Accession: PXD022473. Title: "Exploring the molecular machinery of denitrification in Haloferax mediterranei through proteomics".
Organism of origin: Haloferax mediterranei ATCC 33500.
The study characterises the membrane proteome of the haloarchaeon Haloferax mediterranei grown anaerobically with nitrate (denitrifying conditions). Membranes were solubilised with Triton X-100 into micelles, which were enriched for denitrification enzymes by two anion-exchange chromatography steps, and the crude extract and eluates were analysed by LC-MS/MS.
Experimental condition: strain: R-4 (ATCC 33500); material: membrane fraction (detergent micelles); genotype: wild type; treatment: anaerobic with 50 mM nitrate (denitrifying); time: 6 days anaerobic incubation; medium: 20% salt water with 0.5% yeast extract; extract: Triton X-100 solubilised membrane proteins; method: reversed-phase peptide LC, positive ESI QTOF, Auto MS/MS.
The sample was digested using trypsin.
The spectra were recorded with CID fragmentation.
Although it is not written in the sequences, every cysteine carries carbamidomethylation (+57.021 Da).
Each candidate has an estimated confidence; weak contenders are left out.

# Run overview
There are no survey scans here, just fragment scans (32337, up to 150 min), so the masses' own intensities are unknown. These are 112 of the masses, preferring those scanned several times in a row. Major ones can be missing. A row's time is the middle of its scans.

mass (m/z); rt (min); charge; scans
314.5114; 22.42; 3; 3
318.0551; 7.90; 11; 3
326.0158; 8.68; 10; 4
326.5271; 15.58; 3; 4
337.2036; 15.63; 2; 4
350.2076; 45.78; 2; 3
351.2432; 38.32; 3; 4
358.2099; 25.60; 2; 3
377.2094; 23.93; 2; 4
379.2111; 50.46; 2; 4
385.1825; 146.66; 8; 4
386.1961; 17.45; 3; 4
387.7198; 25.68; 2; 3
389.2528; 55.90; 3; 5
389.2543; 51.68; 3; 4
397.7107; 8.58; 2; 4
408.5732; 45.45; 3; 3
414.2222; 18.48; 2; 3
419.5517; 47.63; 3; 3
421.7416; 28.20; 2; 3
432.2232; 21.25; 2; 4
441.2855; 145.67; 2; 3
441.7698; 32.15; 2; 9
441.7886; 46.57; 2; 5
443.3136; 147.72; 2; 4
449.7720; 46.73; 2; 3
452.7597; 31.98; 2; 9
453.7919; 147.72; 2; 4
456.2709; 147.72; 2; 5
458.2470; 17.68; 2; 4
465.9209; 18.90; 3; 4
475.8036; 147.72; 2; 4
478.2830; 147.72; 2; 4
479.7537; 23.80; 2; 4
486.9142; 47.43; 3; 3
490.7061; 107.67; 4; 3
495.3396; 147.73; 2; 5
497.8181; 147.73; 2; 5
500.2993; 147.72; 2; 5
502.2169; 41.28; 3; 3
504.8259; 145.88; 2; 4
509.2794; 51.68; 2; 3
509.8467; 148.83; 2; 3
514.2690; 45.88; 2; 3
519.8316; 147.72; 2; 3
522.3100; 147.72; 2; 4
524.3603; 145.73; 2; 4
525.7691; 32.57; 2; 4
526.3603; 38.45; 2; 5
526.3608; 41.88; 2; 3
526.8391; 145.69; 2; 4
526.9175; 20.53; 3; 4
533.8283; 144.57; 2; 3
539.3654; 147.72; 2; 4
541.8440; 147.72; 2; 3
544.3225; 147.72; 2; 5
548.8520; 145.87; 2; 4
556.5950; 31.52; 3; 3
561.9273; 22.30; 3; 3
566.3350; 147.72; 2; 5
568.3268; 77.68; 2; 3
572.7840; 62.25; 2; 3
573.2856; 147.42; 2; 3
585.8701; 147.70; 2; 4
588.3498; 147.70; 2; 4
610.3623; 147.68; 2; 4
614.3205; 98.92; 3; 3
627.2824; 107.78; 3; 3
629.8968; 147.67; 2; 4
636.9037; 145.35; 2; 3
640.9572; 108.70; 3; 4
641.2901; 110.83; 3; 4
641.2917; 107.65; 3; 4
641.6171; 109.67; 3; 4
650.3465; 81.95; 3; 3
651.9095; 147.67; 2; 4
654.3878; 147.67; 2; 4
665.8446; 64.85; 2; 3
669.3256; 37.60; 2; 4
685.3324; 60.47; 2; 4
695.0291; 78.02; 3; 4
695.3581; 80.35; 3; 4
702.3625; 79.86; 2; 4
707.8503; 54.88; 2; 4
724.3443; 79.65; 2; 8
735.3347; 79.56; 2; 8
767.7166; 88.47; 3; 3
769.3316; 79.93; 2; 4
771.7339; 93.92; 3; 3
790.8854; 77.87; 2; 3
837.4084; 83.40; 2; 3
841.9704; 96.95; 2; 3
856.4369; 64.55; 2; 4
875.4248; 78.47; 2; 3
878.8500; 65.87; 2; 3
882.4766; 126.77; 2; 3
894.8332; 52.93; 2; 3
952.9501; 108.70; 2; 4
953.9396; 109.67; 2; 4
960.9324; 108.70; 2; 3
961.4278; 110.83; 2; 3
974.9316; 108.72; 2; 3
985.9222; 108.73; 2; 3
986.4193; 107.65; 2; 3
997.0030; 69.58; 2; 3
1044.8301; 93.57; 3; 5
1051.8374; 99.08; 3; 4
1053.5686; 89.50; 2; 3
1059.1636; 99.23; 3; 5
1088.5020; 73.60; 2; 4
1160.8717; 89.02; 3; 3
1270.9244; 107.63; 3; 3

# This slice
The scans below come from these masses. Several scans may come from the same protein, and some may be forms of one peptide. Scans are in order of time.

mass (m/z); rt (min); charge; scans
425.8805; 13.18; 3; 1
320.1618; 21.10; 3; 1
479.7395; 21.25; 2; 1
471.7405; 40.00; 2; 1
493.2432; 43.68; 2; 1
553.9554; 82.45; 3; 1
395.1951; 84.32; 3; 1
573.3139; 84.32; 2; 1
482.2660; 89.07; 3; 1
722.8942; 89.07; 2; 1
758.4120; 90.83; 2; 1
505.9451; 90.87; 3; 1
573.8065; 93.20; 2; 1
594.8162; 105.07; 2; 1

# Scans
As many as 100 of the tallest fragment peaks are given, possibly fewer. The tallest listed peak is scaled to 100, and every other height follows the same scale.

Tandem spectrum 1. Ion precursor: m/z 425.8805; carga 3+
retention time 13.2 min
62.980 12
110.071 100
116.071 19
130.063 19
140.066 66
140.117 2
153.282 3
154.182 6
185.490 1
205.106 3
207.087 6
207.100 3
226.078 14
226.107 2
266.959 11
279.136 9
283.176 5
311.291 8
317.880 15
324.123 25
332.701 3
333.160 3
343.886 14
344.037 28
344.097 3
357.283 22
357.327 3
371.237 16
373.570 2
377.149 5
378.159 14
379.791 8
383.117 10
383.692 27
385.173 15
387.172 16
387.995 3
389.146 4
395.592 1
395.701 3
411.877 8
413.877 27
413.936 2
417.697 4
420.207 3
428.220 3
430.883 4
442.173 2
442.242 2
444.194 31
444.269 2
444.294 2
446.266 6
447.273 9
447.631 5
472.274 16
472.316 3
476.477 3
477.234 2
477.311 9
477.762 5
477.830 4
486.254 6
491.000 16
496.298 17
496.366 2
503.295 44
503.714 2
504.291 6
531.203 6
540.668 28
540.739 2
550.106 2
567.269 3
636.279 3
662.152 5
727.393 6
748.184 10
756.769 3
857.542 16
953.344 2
Rank 1: unassigned

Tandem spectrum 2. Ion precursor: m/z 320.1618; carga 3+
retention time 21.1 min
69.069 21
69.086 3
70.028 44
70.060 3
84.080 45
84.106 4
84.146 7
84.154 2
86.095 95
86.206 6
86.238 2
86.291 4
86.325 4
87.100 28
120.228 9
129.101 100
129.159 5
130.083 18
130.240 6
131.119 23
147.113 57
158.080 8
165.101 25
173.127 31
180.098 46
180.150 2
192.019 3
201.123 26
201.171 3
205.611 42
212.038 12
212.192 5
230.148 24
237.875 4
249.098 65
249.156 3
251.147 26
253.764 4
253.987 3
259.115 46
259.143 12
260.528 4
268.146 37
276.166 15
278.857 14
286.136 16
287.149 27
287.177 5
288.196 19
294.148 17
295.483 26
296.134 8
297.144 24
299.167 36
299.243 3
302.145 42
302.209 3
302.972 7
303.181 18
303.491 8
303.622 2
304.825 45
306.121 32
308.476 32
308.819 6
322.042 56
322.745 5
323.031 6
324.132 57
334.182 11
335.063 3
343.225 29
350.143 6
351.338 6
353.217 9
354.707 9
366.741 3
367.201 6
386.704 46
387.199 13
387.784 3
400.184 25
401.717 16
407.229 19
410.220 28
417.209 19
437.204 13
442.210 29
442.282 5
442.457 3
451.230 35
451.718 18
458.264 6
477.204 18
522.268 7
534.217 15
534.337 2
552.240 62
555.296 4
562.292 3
Rank 1: GEHLDIM[+15.9949]K
Assignment confidence: high, 99%
Peak annotations: 84.080 -> Imm-K-NH3; 86.095 -> Imm-L/I; 129.101 -> y1-H2O; 147.113 -> y1; 230.148 -> y2-CH4SO; 294.148 -> y2; 296.134 -> a3; 306.121 -> b3-H2O; 324.132 -> b3; 354.707 -> y6-CH4SO^2; 386.704 -> y6^2; 407.229 -> y3; 451.230 -> y7^2; 458.264 -> y4-CH4SO; 522.268 -> y4; 552.240 -> b5

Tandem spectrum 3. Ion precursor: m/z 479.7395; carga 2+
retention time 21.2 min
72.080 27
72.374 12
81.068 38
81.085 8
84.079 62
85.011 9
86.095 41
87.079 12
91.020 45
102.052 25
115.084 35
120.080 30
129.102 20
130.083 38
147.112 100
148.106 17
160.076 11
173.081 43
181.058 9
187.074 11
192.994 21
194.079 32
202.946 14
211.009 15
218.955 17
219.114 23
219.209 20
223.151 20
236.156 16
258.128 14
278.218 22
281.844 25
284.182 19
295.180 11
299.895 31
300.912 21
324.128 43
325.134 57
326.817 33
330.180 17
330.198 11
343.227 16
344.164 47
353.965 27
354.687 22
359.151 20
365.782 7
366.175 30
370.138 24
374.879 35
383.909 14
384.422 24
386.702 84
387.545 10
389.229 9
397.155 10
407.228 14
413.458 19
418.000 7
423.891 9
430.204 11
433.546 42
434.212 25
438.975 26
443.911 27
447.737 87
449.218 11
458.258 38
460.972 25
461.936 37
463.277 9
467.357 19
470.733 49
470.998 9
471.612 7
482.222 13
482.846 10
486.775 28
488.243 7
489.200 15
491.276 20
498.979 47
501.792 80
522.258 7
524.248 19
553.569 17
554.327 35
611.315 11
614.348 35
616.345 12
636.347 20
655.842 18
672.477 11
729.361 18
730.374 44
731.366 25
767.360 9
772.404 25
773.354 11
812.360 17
Same neutral mass as scan 2, in a different charge state and at about the same time. Recurring here: scan 2's b3, y1, y3, y4 and y6^2.
Rank 1: GEHLDIM[+15.9949]K
Assignment confidence: high, 98%
Peak annotations: 84.079 -> Imm-K-NH3; 86.095 -> Imm-L/I; 129.102 -> y1-H2O; 147.112 -> y1; 187.074 -> b2; 219.114 -> b4^2; 324.128 -> b3; 386.702 -> y6^2; 407.228 -> y3; 447.737 -> prec-CH4SO^2; 458.258 -> y4-CH4SO; 470.733 -> prec-H2O^2; 522.258 -> y4; 772.404 -> y6; 812.360 -> b7

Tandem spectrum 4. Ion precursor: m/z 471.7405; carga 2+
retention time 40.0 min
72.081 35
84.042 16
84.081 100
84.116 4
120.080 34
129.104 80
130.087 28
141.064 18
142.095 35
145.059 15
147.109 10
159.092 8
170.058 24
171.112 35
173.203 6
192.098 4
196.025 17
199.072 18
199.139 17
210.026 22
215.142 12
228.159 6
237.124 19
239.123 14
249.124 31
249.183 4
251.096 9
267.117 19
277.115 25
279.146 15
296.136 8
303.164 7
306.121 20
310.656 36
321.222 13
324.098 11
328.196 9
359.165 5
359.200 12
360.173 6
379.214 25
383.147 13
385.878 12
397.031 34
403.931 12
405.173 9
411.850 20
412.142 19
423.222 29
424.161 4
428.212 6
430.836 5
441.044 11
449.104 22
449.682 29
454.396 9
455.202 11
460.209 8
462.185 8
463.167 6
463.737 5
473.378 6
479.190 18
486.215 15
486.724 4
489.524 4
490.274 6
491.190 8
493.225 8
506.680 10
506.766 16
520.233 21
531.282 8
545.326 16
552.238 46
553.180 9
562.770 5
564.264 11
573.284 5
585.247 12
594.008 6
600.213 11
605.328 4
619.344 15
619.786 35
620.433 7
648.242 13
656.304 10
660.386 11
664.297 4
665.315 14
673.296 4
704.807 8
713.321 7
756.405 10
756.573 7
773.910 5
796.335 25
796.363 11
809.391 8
Compared with scan 3, the neutral mass is about 16.00 Da lighter. Shared peaks include scan 3's y1. Moved by the same mass: scan 3's b7 to 796.363, y6 to 756.405.
Rank 1: GEHLDIMK
Assignment confidence: fairly high, 90%
Peak annotations: 84.042 -> Imm-E-H2O; 84.081 -> Imm-K-NH3; 130.087 -> y1-NH3; 147.109 -> y1; 296.136 -> a3; 306.121 -> b3-H2O; 552.238 -> b5; 619.344 -> y5; 665.315 -> b6; 756.405 -> y6; 796.363 -> b7

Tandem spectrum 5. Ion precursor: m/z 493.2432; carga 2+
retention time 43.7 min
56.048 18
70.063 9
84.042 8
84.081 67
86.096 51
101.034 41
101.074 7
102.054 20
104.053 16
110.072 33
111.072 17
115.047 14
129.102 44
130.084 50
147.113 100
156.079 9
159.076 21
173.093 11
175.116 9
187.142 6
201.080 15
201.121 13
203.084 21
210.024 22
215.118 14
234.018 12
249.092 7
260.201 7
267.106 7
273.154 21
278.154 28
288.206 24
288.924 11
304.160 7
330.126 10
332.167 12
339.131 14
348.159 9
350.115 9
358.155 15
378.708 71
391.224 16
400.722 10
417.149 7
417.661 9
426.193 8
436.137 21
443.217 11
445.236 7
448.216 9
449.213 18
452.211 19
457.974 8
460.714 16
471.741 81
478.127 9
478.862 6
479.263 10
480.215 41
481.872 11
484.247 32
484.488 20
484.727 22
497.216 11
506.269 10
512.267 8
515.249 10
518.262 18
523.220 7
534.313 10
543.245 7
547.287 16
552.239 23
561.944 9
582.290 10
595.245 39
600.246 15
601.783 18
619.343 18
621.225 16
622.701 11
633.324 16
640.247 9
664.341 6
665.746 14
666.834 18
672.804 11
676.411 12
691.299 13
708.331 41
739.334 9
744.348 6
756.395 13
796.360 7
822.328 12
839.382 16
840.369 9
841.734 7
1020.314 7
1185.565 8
Compared with scan 4, the neutral mass is about 43.01 Da heavier. Recurring here: that scan's y1, y5 and y6. Shifted by that mass: scan 4's b5 to 595.245, b6 to 708.331, b7 to 839.382.
Rank 1: [+43.0058]-GEHLDIMK
Assignment confidence: fairly high, 85%
Peak annotations: 84.081 -> Imm-K-NH3; 86.096 -> Imm-L/I; 101.034 -> b1; 102.054 -> Imm-E; 104.053 -> Imm-M; 110.072 -> Imm-H; 129.102 -> y1-H2O; 130.084 -> y1-NH3; 147.113 -> y1; 278.154 -> y2; 378.708 -> y6^2; 479.263 -> int(HLDI); 480.215 -> b4; 484.727 -> prec-NH3^2; 506.269 -> y4; 595.245 -> b5; 619.343 -> y5; 708.331 -> b6; 756.395 -> y6; 839.382 -> b7

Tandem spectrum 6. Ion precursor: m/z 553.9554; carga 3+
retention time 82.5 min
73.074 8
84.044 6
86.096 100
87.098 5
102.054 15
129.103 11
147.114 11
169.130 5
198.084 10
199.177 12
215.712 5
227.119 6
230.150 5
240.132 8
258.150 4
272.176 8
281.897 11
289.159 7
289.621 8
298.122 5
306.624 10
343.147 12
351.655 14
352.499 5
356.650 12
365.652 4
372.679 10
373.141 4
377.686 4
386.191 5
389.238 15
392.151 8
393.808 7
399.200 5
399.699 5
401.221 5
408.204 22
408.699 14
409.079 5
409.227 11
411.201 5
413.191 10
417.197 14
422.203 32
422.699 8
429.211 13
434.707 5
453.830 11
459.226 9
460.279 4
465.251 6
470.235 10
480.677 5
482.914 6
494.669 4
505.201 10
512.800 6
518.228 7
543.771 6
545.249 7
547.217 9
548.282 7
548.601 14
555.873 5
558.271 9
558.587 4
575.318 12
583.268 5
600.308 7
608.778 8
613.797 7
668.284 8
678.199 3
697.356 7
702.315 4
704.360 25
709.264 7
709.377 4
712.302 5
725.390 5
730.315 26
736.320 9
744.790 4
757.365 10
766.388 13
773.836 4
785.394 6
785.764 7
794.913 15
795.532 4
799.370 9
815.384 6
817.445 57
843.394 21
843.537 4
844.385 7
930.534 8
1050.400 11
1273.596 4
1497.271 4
Rank 1: AGDDRNTLIEWLEK
Assignment confidence: fairly high, 90%
Peak annotations: 84.044 -> Imm-E-H2O; 86.096 -> Imm-L/I; 87.098 -> Imm-L/I M+1; 102.054 -> Imm-E; 129.103 -> y1-H2O; 147.114 -> y1; 306.624 -> b6-NH3^2; 356.650 -> b7-H2O^2; 389.238 -> y3; 409.227 -> y6^2; 411.201 -> int(IEW-H2O); 413.191 -> b8-H2O^2; 422.203 -> b8^2; 429.211 -> int(IEW); 470.235 -> b9-NH3^2; 548.282 -> prec-NH3^3; 575.318 -> y4; 702.315 -> a7; 704.360 -> y5; 712.302 -> b7-H2O; 730.315 -> b7; 757.365 -> b13^2; 766.388 -> y12^2; 794.913 -> y13^2; 817.445 -> y6; 843.394 -> b8; 930.534 -> y7

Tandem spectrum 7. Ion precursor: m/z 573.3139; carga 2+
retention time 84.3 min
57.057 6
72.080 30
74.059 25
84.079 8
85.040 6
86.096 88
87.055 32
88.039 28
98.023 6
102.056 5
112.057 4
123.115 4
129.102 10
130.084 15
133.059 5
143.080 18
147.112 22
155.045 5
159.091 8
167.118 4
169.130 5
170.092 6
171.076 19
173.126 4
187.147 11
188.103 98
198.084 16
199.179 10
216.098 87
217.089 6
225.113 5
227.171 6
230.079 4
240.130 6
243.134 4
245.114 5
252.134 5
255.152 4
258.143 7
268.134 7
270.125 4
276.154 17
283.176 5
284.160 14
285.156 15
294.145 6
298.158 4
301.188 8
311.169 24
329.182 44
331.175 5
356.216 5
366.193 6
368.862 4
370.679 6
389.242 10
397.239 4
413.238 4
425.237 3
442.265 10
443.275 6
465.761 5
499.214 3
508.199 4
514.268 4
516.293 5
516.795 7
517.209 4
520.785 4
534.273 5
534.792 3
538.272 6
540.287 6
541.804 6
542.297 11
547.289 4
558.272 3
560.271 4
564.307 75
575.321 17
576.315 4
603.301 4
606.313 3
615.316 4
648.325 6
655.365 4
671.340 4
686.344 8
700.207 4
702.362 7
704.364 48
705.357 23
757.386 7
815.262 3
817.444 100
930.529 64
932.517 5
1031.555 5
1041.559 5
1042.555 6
Relative to scan 6, the neutral mass is about 514.23 Da lighter. Shared peaks include that scan's y1, y3, y4, y5, y6 and y7.
Rank 1: NTLIEWLEK
Assignment confidence: high, 99%
Peak annotations: 74.059 -> Imm-T; 86.096 -> Imm-L/I; 87.055 -> a1; 102.056 -> Imm-E; 129.102 -> y1-H2O; 130.084 -> y1-NH3; 147.112 -> y1; 159.091 -> Imm-W; 188.103 -> a2; 198.084 -> b2-H2O; 216.098 -> b2; 243.134 -> int(IE); 258.143 -> y2-H2O; 276.154 -> y2; 301.188 -> a3; 311.169 -> b3-H2O; 329.182 -> b3; 356.216 -> int(LIE); 389.242 -> y3; 425.237 -> b4-NH3; 442.265 -> b4; 465.761 -> y7^2; 516.293 -> y8^2; 542.297 -> int(LIEW); 564.307 -> prec-H2O^2; 575.321 -> y4; 686.344 -> y5-H2O; 704.364 -> y5; 757.386 -> b6; 817.444 -> y6; 930.529 -> y7

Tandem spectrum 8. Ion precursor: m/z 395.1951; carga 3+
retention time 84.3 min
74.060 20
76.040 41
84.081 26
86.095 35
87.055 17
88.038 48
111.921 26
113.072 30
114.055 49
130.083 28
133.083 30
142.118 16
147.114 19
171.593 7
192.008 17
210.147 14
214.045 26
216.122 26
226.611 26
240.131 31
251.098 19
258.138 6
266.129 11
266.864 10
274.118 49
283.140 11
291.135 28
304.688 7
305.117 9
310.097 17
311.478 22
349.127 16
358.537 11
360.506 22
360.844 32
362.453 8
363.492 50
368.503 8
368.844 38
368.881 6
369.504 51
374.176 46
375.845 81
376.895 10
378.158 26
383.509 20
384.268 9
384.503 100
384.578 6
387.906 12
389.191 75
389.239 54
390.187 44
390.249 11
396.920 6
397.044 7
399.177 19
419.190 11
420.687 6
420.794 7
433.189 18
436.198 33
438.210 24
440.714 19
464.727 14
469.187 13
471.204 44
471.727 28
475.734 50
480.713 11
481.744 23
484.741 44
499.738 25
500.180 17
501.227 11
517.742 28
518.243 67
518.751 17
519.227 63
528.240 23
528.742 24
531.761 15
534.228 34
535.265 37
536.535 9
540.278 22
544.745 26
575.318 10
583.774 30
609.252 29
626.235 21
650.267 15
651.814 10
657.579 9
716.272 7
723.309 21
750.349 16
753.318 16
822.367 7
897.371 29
Rank 1: unidentified

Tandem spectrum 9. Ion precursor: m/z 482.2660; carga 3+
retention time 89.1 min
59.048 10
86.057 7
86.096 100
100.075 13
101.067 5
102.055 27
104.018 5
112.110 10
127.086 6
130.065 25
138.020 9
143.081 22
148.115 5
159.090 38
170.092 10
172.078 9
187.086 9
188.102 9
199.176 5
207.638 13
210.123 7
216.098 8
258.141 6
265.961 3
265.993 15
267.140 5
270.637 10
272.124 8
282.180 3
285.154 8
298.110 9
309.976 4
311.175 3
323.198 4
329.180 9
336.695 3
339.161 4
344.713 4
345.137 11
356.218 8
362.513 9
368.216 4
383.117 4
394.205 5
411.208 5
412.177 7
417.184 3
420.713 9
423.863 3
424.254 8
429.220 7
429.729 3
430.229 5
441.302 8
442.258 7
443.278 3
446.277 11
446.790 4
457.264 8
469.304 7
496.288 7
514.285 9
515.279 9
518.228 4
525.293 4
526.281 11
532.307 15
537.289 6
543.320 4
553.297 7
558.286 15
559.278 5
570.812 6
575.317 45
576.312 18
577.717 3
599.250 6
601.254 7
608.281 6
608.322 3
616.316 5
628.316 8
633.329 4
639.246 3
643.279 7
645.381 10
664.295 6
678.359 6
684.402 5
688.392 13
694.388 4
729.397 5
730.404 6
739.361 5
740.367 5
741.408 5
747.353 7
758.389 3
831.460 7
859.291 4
Compared with scan 7, the neutral mass is about 299.16 Da heavier. Recurring here: scan 7's b2, b3 and b4. Moved by the same mass: that scan's y1 to 446.277 (y3 here), y2 to 575.317 (y4 here), y3 to 688.392 (y5 here).
Rank 1: NTLIEWLEKQK[+43.0058]
Assignment confidence: low, 60%
Other possibilities: NTLIEWLEK[+43.0058]QK (very low, 30%)
The site of the modification is ambiguous.
Peak annotations (best match): 86.096 -> Imm-L/I; 102.055 -> Imm-E; 159.090 -> Imm-W; 188.102 -> a2; 216.098 -> b2; 311.175 -> b3-H2O; 329.180 -> b3; 356.218 -> int(LIE); 424.254 -> b4-H2O; 442.258 -> b4; 446.277 -> y3; 457.264 -> int(TLIE); 553.297 -> b5-H2O; 558.286 -> y4-NH3; 575.317 -> y4; 688.392 -> y5; 740.367 -> b6-NH3

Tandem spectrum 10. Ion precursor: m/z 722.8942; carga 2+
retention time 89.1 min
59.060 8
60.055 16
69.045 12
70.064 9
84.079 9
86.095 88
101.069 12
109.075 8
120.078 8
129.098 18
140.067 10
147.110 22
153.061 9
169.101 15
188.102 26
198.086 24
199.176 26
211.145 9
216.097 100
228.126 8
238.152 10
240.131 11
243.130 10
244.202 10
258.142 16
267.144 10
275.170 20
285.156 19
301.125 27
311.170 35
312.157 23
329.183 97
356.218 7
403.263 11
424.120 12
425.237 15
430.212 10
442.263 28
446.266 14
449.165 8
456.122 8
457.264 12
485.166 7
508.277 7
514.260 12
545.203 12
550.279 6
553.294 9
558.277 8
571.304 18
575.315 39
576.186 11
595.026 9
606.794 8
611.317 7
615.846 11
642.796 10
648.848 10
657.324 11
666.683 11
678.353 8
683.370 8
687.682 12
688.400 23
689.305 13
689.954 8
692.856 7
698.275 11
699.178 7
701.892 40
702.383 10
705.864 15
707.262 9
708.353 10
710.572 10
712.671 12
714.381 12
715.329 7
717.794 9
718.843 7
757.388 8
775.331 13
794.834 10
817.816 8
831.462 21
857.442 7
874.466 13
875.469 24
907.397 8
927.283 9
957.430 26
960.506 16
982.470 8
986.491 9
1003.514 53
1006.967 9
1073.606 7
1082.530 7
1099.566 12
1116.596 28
Against scan 7, this peptide measures about 299.16 Da heavier. The peaks in common include scan 7's b2, b3, b4, b6 and y1. Shifted by that mass: scan 7's y2 to 575.315 (y4 here), y3 to 688.400 (y5 here), y4 to 874.466 (y6 here), y5 to 1003.514 (y7 here), y6 to 1116.596 (y8 here).
Rank 1: NTLIEWLEK[+43.0058]QK
Assignment confidence: fairly high, 90%
Peak annotations: 84.079 -> Imm-K-NH3; 86.095 -> Imm-L/I; 147.110 -> y1; 188.102 -> a2; 198.086 -> b2-H2O; 216.097 -> b2; 243.130 -> int(IE); 258.142 -> y2-NH3; 275.170 -> y2; 311.170 -> b3-H2O; 312.157 -> b3-NH3; 329.183 -> b3; 356.218 -> int(LIE); 425.237 -> b4-NH3; 442.263 -> b4; 446.266 -> y3; 457.264 -> int(TLIE); 550.279 -> y8-NH3^2; 553.294 -> b5-H2O; 558.277 -> y4-NH3; 571.304 -> b5; 575.315 -> y4; 688.400 -> y5; 714.381 -> prec-NH3^2; 757.388 -> b6; 857.442 -> y6-NH3; 874.466 -> y6; 982.470 -> b8-NH3; 986.491 -> y7-NH3; 1003.514 -> y7; 1099.566 -> y8-NH3; 1116.596 -> y8

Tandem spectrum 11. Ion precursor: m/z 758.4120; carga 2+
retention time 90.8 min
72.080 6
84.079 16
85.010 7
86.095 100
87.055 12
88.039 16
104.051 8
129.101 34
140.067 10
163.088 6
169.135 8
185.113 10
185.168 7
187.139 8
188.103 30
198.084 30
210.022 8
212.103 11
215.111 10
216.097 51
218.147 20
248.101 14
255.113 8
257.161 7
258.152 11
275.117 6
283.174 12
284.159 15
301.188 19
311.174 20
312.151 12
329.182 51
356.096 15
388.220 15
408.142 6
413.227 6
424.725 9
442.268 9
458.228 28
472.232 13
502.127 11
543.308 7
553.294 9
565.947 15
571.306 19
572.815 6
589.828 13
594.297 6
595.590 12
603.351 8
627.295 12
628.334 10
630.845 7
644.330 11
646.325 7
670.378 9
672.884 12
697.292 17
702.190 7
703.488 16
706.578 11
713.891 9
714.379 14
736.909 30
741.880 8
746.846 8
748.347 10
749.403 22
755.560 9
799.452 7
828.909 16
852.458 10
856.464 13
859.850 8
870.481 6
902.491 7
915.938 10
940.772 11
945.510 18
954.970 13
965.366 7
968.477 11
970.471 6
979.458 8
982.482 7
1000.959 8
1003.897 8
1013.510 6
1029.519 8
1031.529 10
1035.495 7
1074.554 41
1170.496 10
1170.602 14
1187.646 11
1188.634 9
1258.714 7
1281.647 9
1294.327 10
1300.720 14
Rank 1: NTLIEWLEKQK[+43.0058]A
Assignment confidence: low, 45%
Other possibilities: NTLIEWLEK[+43.0058]QKA (low, 40%)
The site of the modification is ambiguous.
Peak annotations (best match): 84.079 -> Imm-K-NH3; 86.095 -> Imm-L/I; 87.055 -> a1; 188.103 -> a2; 198.084 -> b2-H2O; 216.097 -> b2; 301.188 -> a3; 311.174 -> b3-H2O; 312.151 -> b3-NH3; 329.182 -> b3; 442.268 -> b4; 543.308 -> a5; 553.294 -> b5-H2O; 571.306 -> b5; 628.334 -> b10^2; 713.891 -> b11^2; 749.403 -> prec-H2O^2; 852.458 -> b7-H2O; 870.481 -> b7; 945.510 -> y7; 982.482 -> b8-NH3; 1074.554 -> y8; 1170.602 -> y9-NH3; 1187.646 -> y9; 1300.720 -> y10

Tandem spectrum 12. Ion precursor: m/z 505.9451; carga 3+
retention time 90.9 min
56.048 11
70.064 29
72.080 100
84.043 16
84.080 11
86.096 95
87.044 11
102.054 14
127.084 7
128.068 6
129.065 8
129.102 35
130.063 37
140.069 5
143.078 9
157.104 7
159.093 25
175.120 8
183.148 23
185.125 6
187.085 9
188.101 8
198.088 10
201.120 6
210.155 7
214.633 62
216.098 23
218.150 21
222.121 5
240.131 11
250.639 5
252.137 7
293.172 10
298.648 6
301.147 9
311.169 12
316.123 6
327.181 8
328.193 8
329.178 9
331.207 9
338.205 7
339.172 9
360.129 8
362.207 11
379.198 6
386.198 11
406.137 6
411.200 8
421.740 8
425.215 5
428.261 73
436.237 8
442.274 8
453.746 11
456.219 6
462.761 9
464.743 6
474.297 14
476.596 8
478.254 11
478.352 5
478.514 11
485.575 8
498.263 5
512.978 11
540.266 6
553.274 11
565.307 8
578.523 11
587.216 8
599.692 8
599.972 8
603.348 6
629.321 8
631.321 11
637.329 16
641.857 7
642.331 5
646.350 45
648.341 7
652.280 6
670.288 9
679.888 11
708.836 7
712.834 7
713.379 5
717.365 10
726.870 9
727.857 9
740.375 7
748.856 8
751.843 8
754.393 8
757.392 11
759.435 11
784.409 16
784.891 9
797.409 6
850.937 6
Compared with scan 10, the neutral mass is about 71.04 Da heavier. Shared peaks include scan 10's b2, b3, b4 and b6. Shifted by that mass: that scan's y1 to 218.150 (y2 here), y4 to 646.350 (y5 here), y5 to 759.435 (y6 here).
Rank 1: NTLIEWLEK[+43.0058]QKA
Assignment confidence: medium, 80%
Other possibilities: NTLIEWLEKQK[+43.0058]A (very low, 5%)
The site of the modification is ambiguous.
Peak annotations (best match): 84.043 -> Imm-E-H2O; 84.080 -> Imm-K-NH3; 86.096 -> Imm-L/I; 102.054 -> Imm-E; 159.093 -> Imm-W; 188.101 -> a2; 198.088 -> b2-H2O; 201.120 -> y2-NH3; 216.098 -> b2; 218.150 -> y2; 311.169 -> b3-H2O; 329.178 -> b3; 428.261 -> int(K[+43.0058]QK); 442.274 -> b4; 464.743 -> y7-NH3^2; 629.321 -> y5-NH3; 641.857 -> y10-H2O^2; 646.350 -> y5; 740.375 -> b6-NH3; 757.392 -> b6; 759.435 -> y6

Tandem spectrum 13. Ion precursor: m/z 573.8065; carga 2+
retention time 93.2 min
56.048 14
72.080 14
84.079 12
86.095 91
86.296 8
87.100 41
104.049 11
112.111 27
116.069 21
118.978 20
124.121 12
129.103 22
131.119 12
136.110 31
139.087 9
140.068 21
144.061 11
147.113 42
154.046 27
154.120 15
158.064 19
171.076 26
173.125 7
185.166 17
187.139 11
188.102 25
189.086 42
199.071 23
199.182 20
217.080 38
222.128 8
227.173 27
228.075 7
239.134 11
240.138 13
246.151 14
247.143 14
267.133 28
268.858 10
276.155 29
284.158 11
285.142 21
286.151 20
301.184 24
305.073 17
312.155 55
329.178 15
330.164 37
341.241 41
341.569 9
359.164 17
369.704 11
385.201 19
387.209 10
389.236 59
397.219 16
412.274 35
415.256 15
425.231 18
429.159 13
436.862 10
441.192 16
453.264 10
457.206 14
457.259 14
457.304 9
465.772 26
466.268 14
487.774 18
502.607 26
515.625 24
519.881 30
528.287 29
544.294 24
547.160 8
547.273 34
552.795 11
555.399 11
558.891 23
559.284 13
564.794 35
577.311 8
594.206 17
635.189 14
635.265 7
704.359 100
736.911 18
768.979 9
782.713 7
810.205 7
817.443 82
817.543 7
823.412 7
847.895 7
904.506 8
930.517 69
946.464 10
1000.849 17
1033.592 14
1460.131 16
Against scan 7, this peptide measures about 0.99 Da heavier. Recurring here: that scan's y1, y2, y3, y5, y6, y7 and y7^2. Shifted by that mass: that scan's b2 to 217.080, b3 to 330.164.
Rank 1: N[+0.9840]TLIEWLEK
Assignment confidence: high, 98%
Peak annotations: 86.095 -> Imm-L/I; 129.103 -> y1-H2O; 147.113 -> y1; 189.086 -> a2; 199.071 -> b2-H2O; 217.080 -> b2; 276.155 -> y2; 312.155 -> b3-H2O; 330.164 -> b3; 389.236 -> y3; 457.259 -> y7-NH3^2; 465.772 -> y7^2; 564.794 -> prec-H2O^2; 704.359 -> y5; 817.443 -> y6; 930.517 -> y7

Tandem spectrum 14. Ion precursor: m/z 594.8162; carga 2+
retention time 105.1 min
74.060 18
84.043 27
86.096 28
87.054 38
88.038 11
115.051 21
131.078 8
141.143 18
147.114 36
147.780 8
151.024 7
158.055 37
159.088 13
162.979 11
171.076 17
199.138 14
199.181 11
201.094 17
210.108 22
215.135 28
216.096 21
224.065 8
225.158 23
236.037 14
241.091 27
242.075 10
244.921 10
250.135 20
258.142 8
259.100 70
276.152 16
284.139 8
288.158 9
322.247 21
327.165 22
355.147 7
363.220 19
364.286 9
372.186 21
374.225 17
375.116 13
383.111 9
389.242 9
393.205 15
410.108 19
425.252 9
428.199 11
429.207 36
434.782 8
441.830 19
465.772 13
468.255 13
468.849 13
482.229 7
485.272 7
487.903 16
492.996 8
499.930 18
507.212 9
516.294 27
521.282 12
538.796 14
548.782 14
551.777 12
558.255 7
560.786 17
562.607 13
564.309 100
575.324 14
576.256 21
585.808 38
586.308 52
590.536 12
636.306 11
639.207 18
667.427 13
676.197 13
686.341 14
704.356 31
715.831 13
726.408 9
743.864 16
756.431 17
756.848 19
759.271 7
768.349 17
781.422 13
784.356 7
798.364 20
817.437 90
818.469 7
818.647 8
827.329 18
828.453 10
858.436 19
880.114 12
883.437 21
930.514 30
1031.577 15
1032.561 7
Against scan 7, this peptide measures about 43.00 Da heavier. Recurring here: scan 7's y2, y3, y4, y5, y6, y7, y7^2 and y8^2. Moved by the same mass: that scan's b2 to 259.100, b3 to 372.186, b4 to 485.272.
Rank 1: [+43.0058]-NTLIEWLEK
Assignment confidence: fairly high, 90%
Peak annotations: 74.060 -> Imm-T; 84.043 -> Imm-E-H2O; 86.096 -> Imm-L/I; 87.054 -> Imm-N; 147.114 -> y1; 158.055 -> b1; 159.088 -> Imm-W; 241.091 -> b2-H2O; 242.075 -> b2-NH3; 258.142 -> y2-H2O; 259.100 -> b2; 276.152 -> y2; 288.158 -> y4^2; 372.186 -> b3; 389.242 -> y3; 465.772 -> y7^2; 468.255 -> b4-NH3; 485.272 -> b4; 516.294 -> y8^2; 558.255 -> int(EWLE); 575.324 -> y4; 585.808 -> prec-H2O^2; 586.308 -> prec-NH3^2; 686.341 -> y5-H2O; 704.356 -> y5; 817.437 -> y6; 930.514 -> y7; 1031.577 -> y8

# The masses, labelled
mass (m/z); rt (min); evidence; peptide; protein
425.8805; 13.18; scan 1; no label; -
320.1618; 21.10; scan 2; GEHLDIM[+15.9949]K; Uncharacterized protein (I3RAE1)
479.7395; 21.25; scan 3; GEHLDIM[+15.9949]K; Uncharacterized protein (I3RAE1)
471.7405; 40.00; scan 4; GEHLDIMK; Uncharacterized protein (I3RAE1)
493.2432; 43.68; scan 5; [+43.0058]-GEHLDIMK; Uncharacterized protein (I3RAE1)
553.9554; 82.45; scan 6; AGDDRNTLIEWLEK; Uncharacterized protein (I3RAE1)
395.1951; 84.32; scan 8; no label; -
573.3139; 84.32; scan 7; NTLIEWLEK; Uncharacterized protein (I3RAE1)
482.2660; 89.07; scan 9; NTLIEWLEKQK[+43.0058] (site uncertain); Uncharacterized protein (I3RAE1)
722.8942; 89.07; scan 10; NTLIEWLEK[+43.0058]QK; Uncharacterized protein (I3RAE1)
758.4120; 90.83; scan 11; NTLIEWLEKQK[+43.0058]A (site uncertain); Uncharacterized protein (I3RAE1)
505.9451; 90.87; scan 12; NTLIEWLEK[+43.0058]QKA (site uncertain); Uncharacterized protein (I3RAE1)
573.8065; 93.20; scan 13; N[+0.9840]TLIEWLEK; Uncharacterized protein (I3RAE1)
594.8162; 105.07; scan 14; [+43.0058]-NTLIEWLEK; Uncharacterized protein (I3RAE1)

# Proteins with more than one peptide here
- Scans 2, 3, 4, 5, 6, 7, 9, 10, 11, 12, 13 and 14: 5 peptides of Uncharacterized protein (HFX_6074, I3RAE1). These scans cover residues 183-190 and 197-213 of its 213 residues.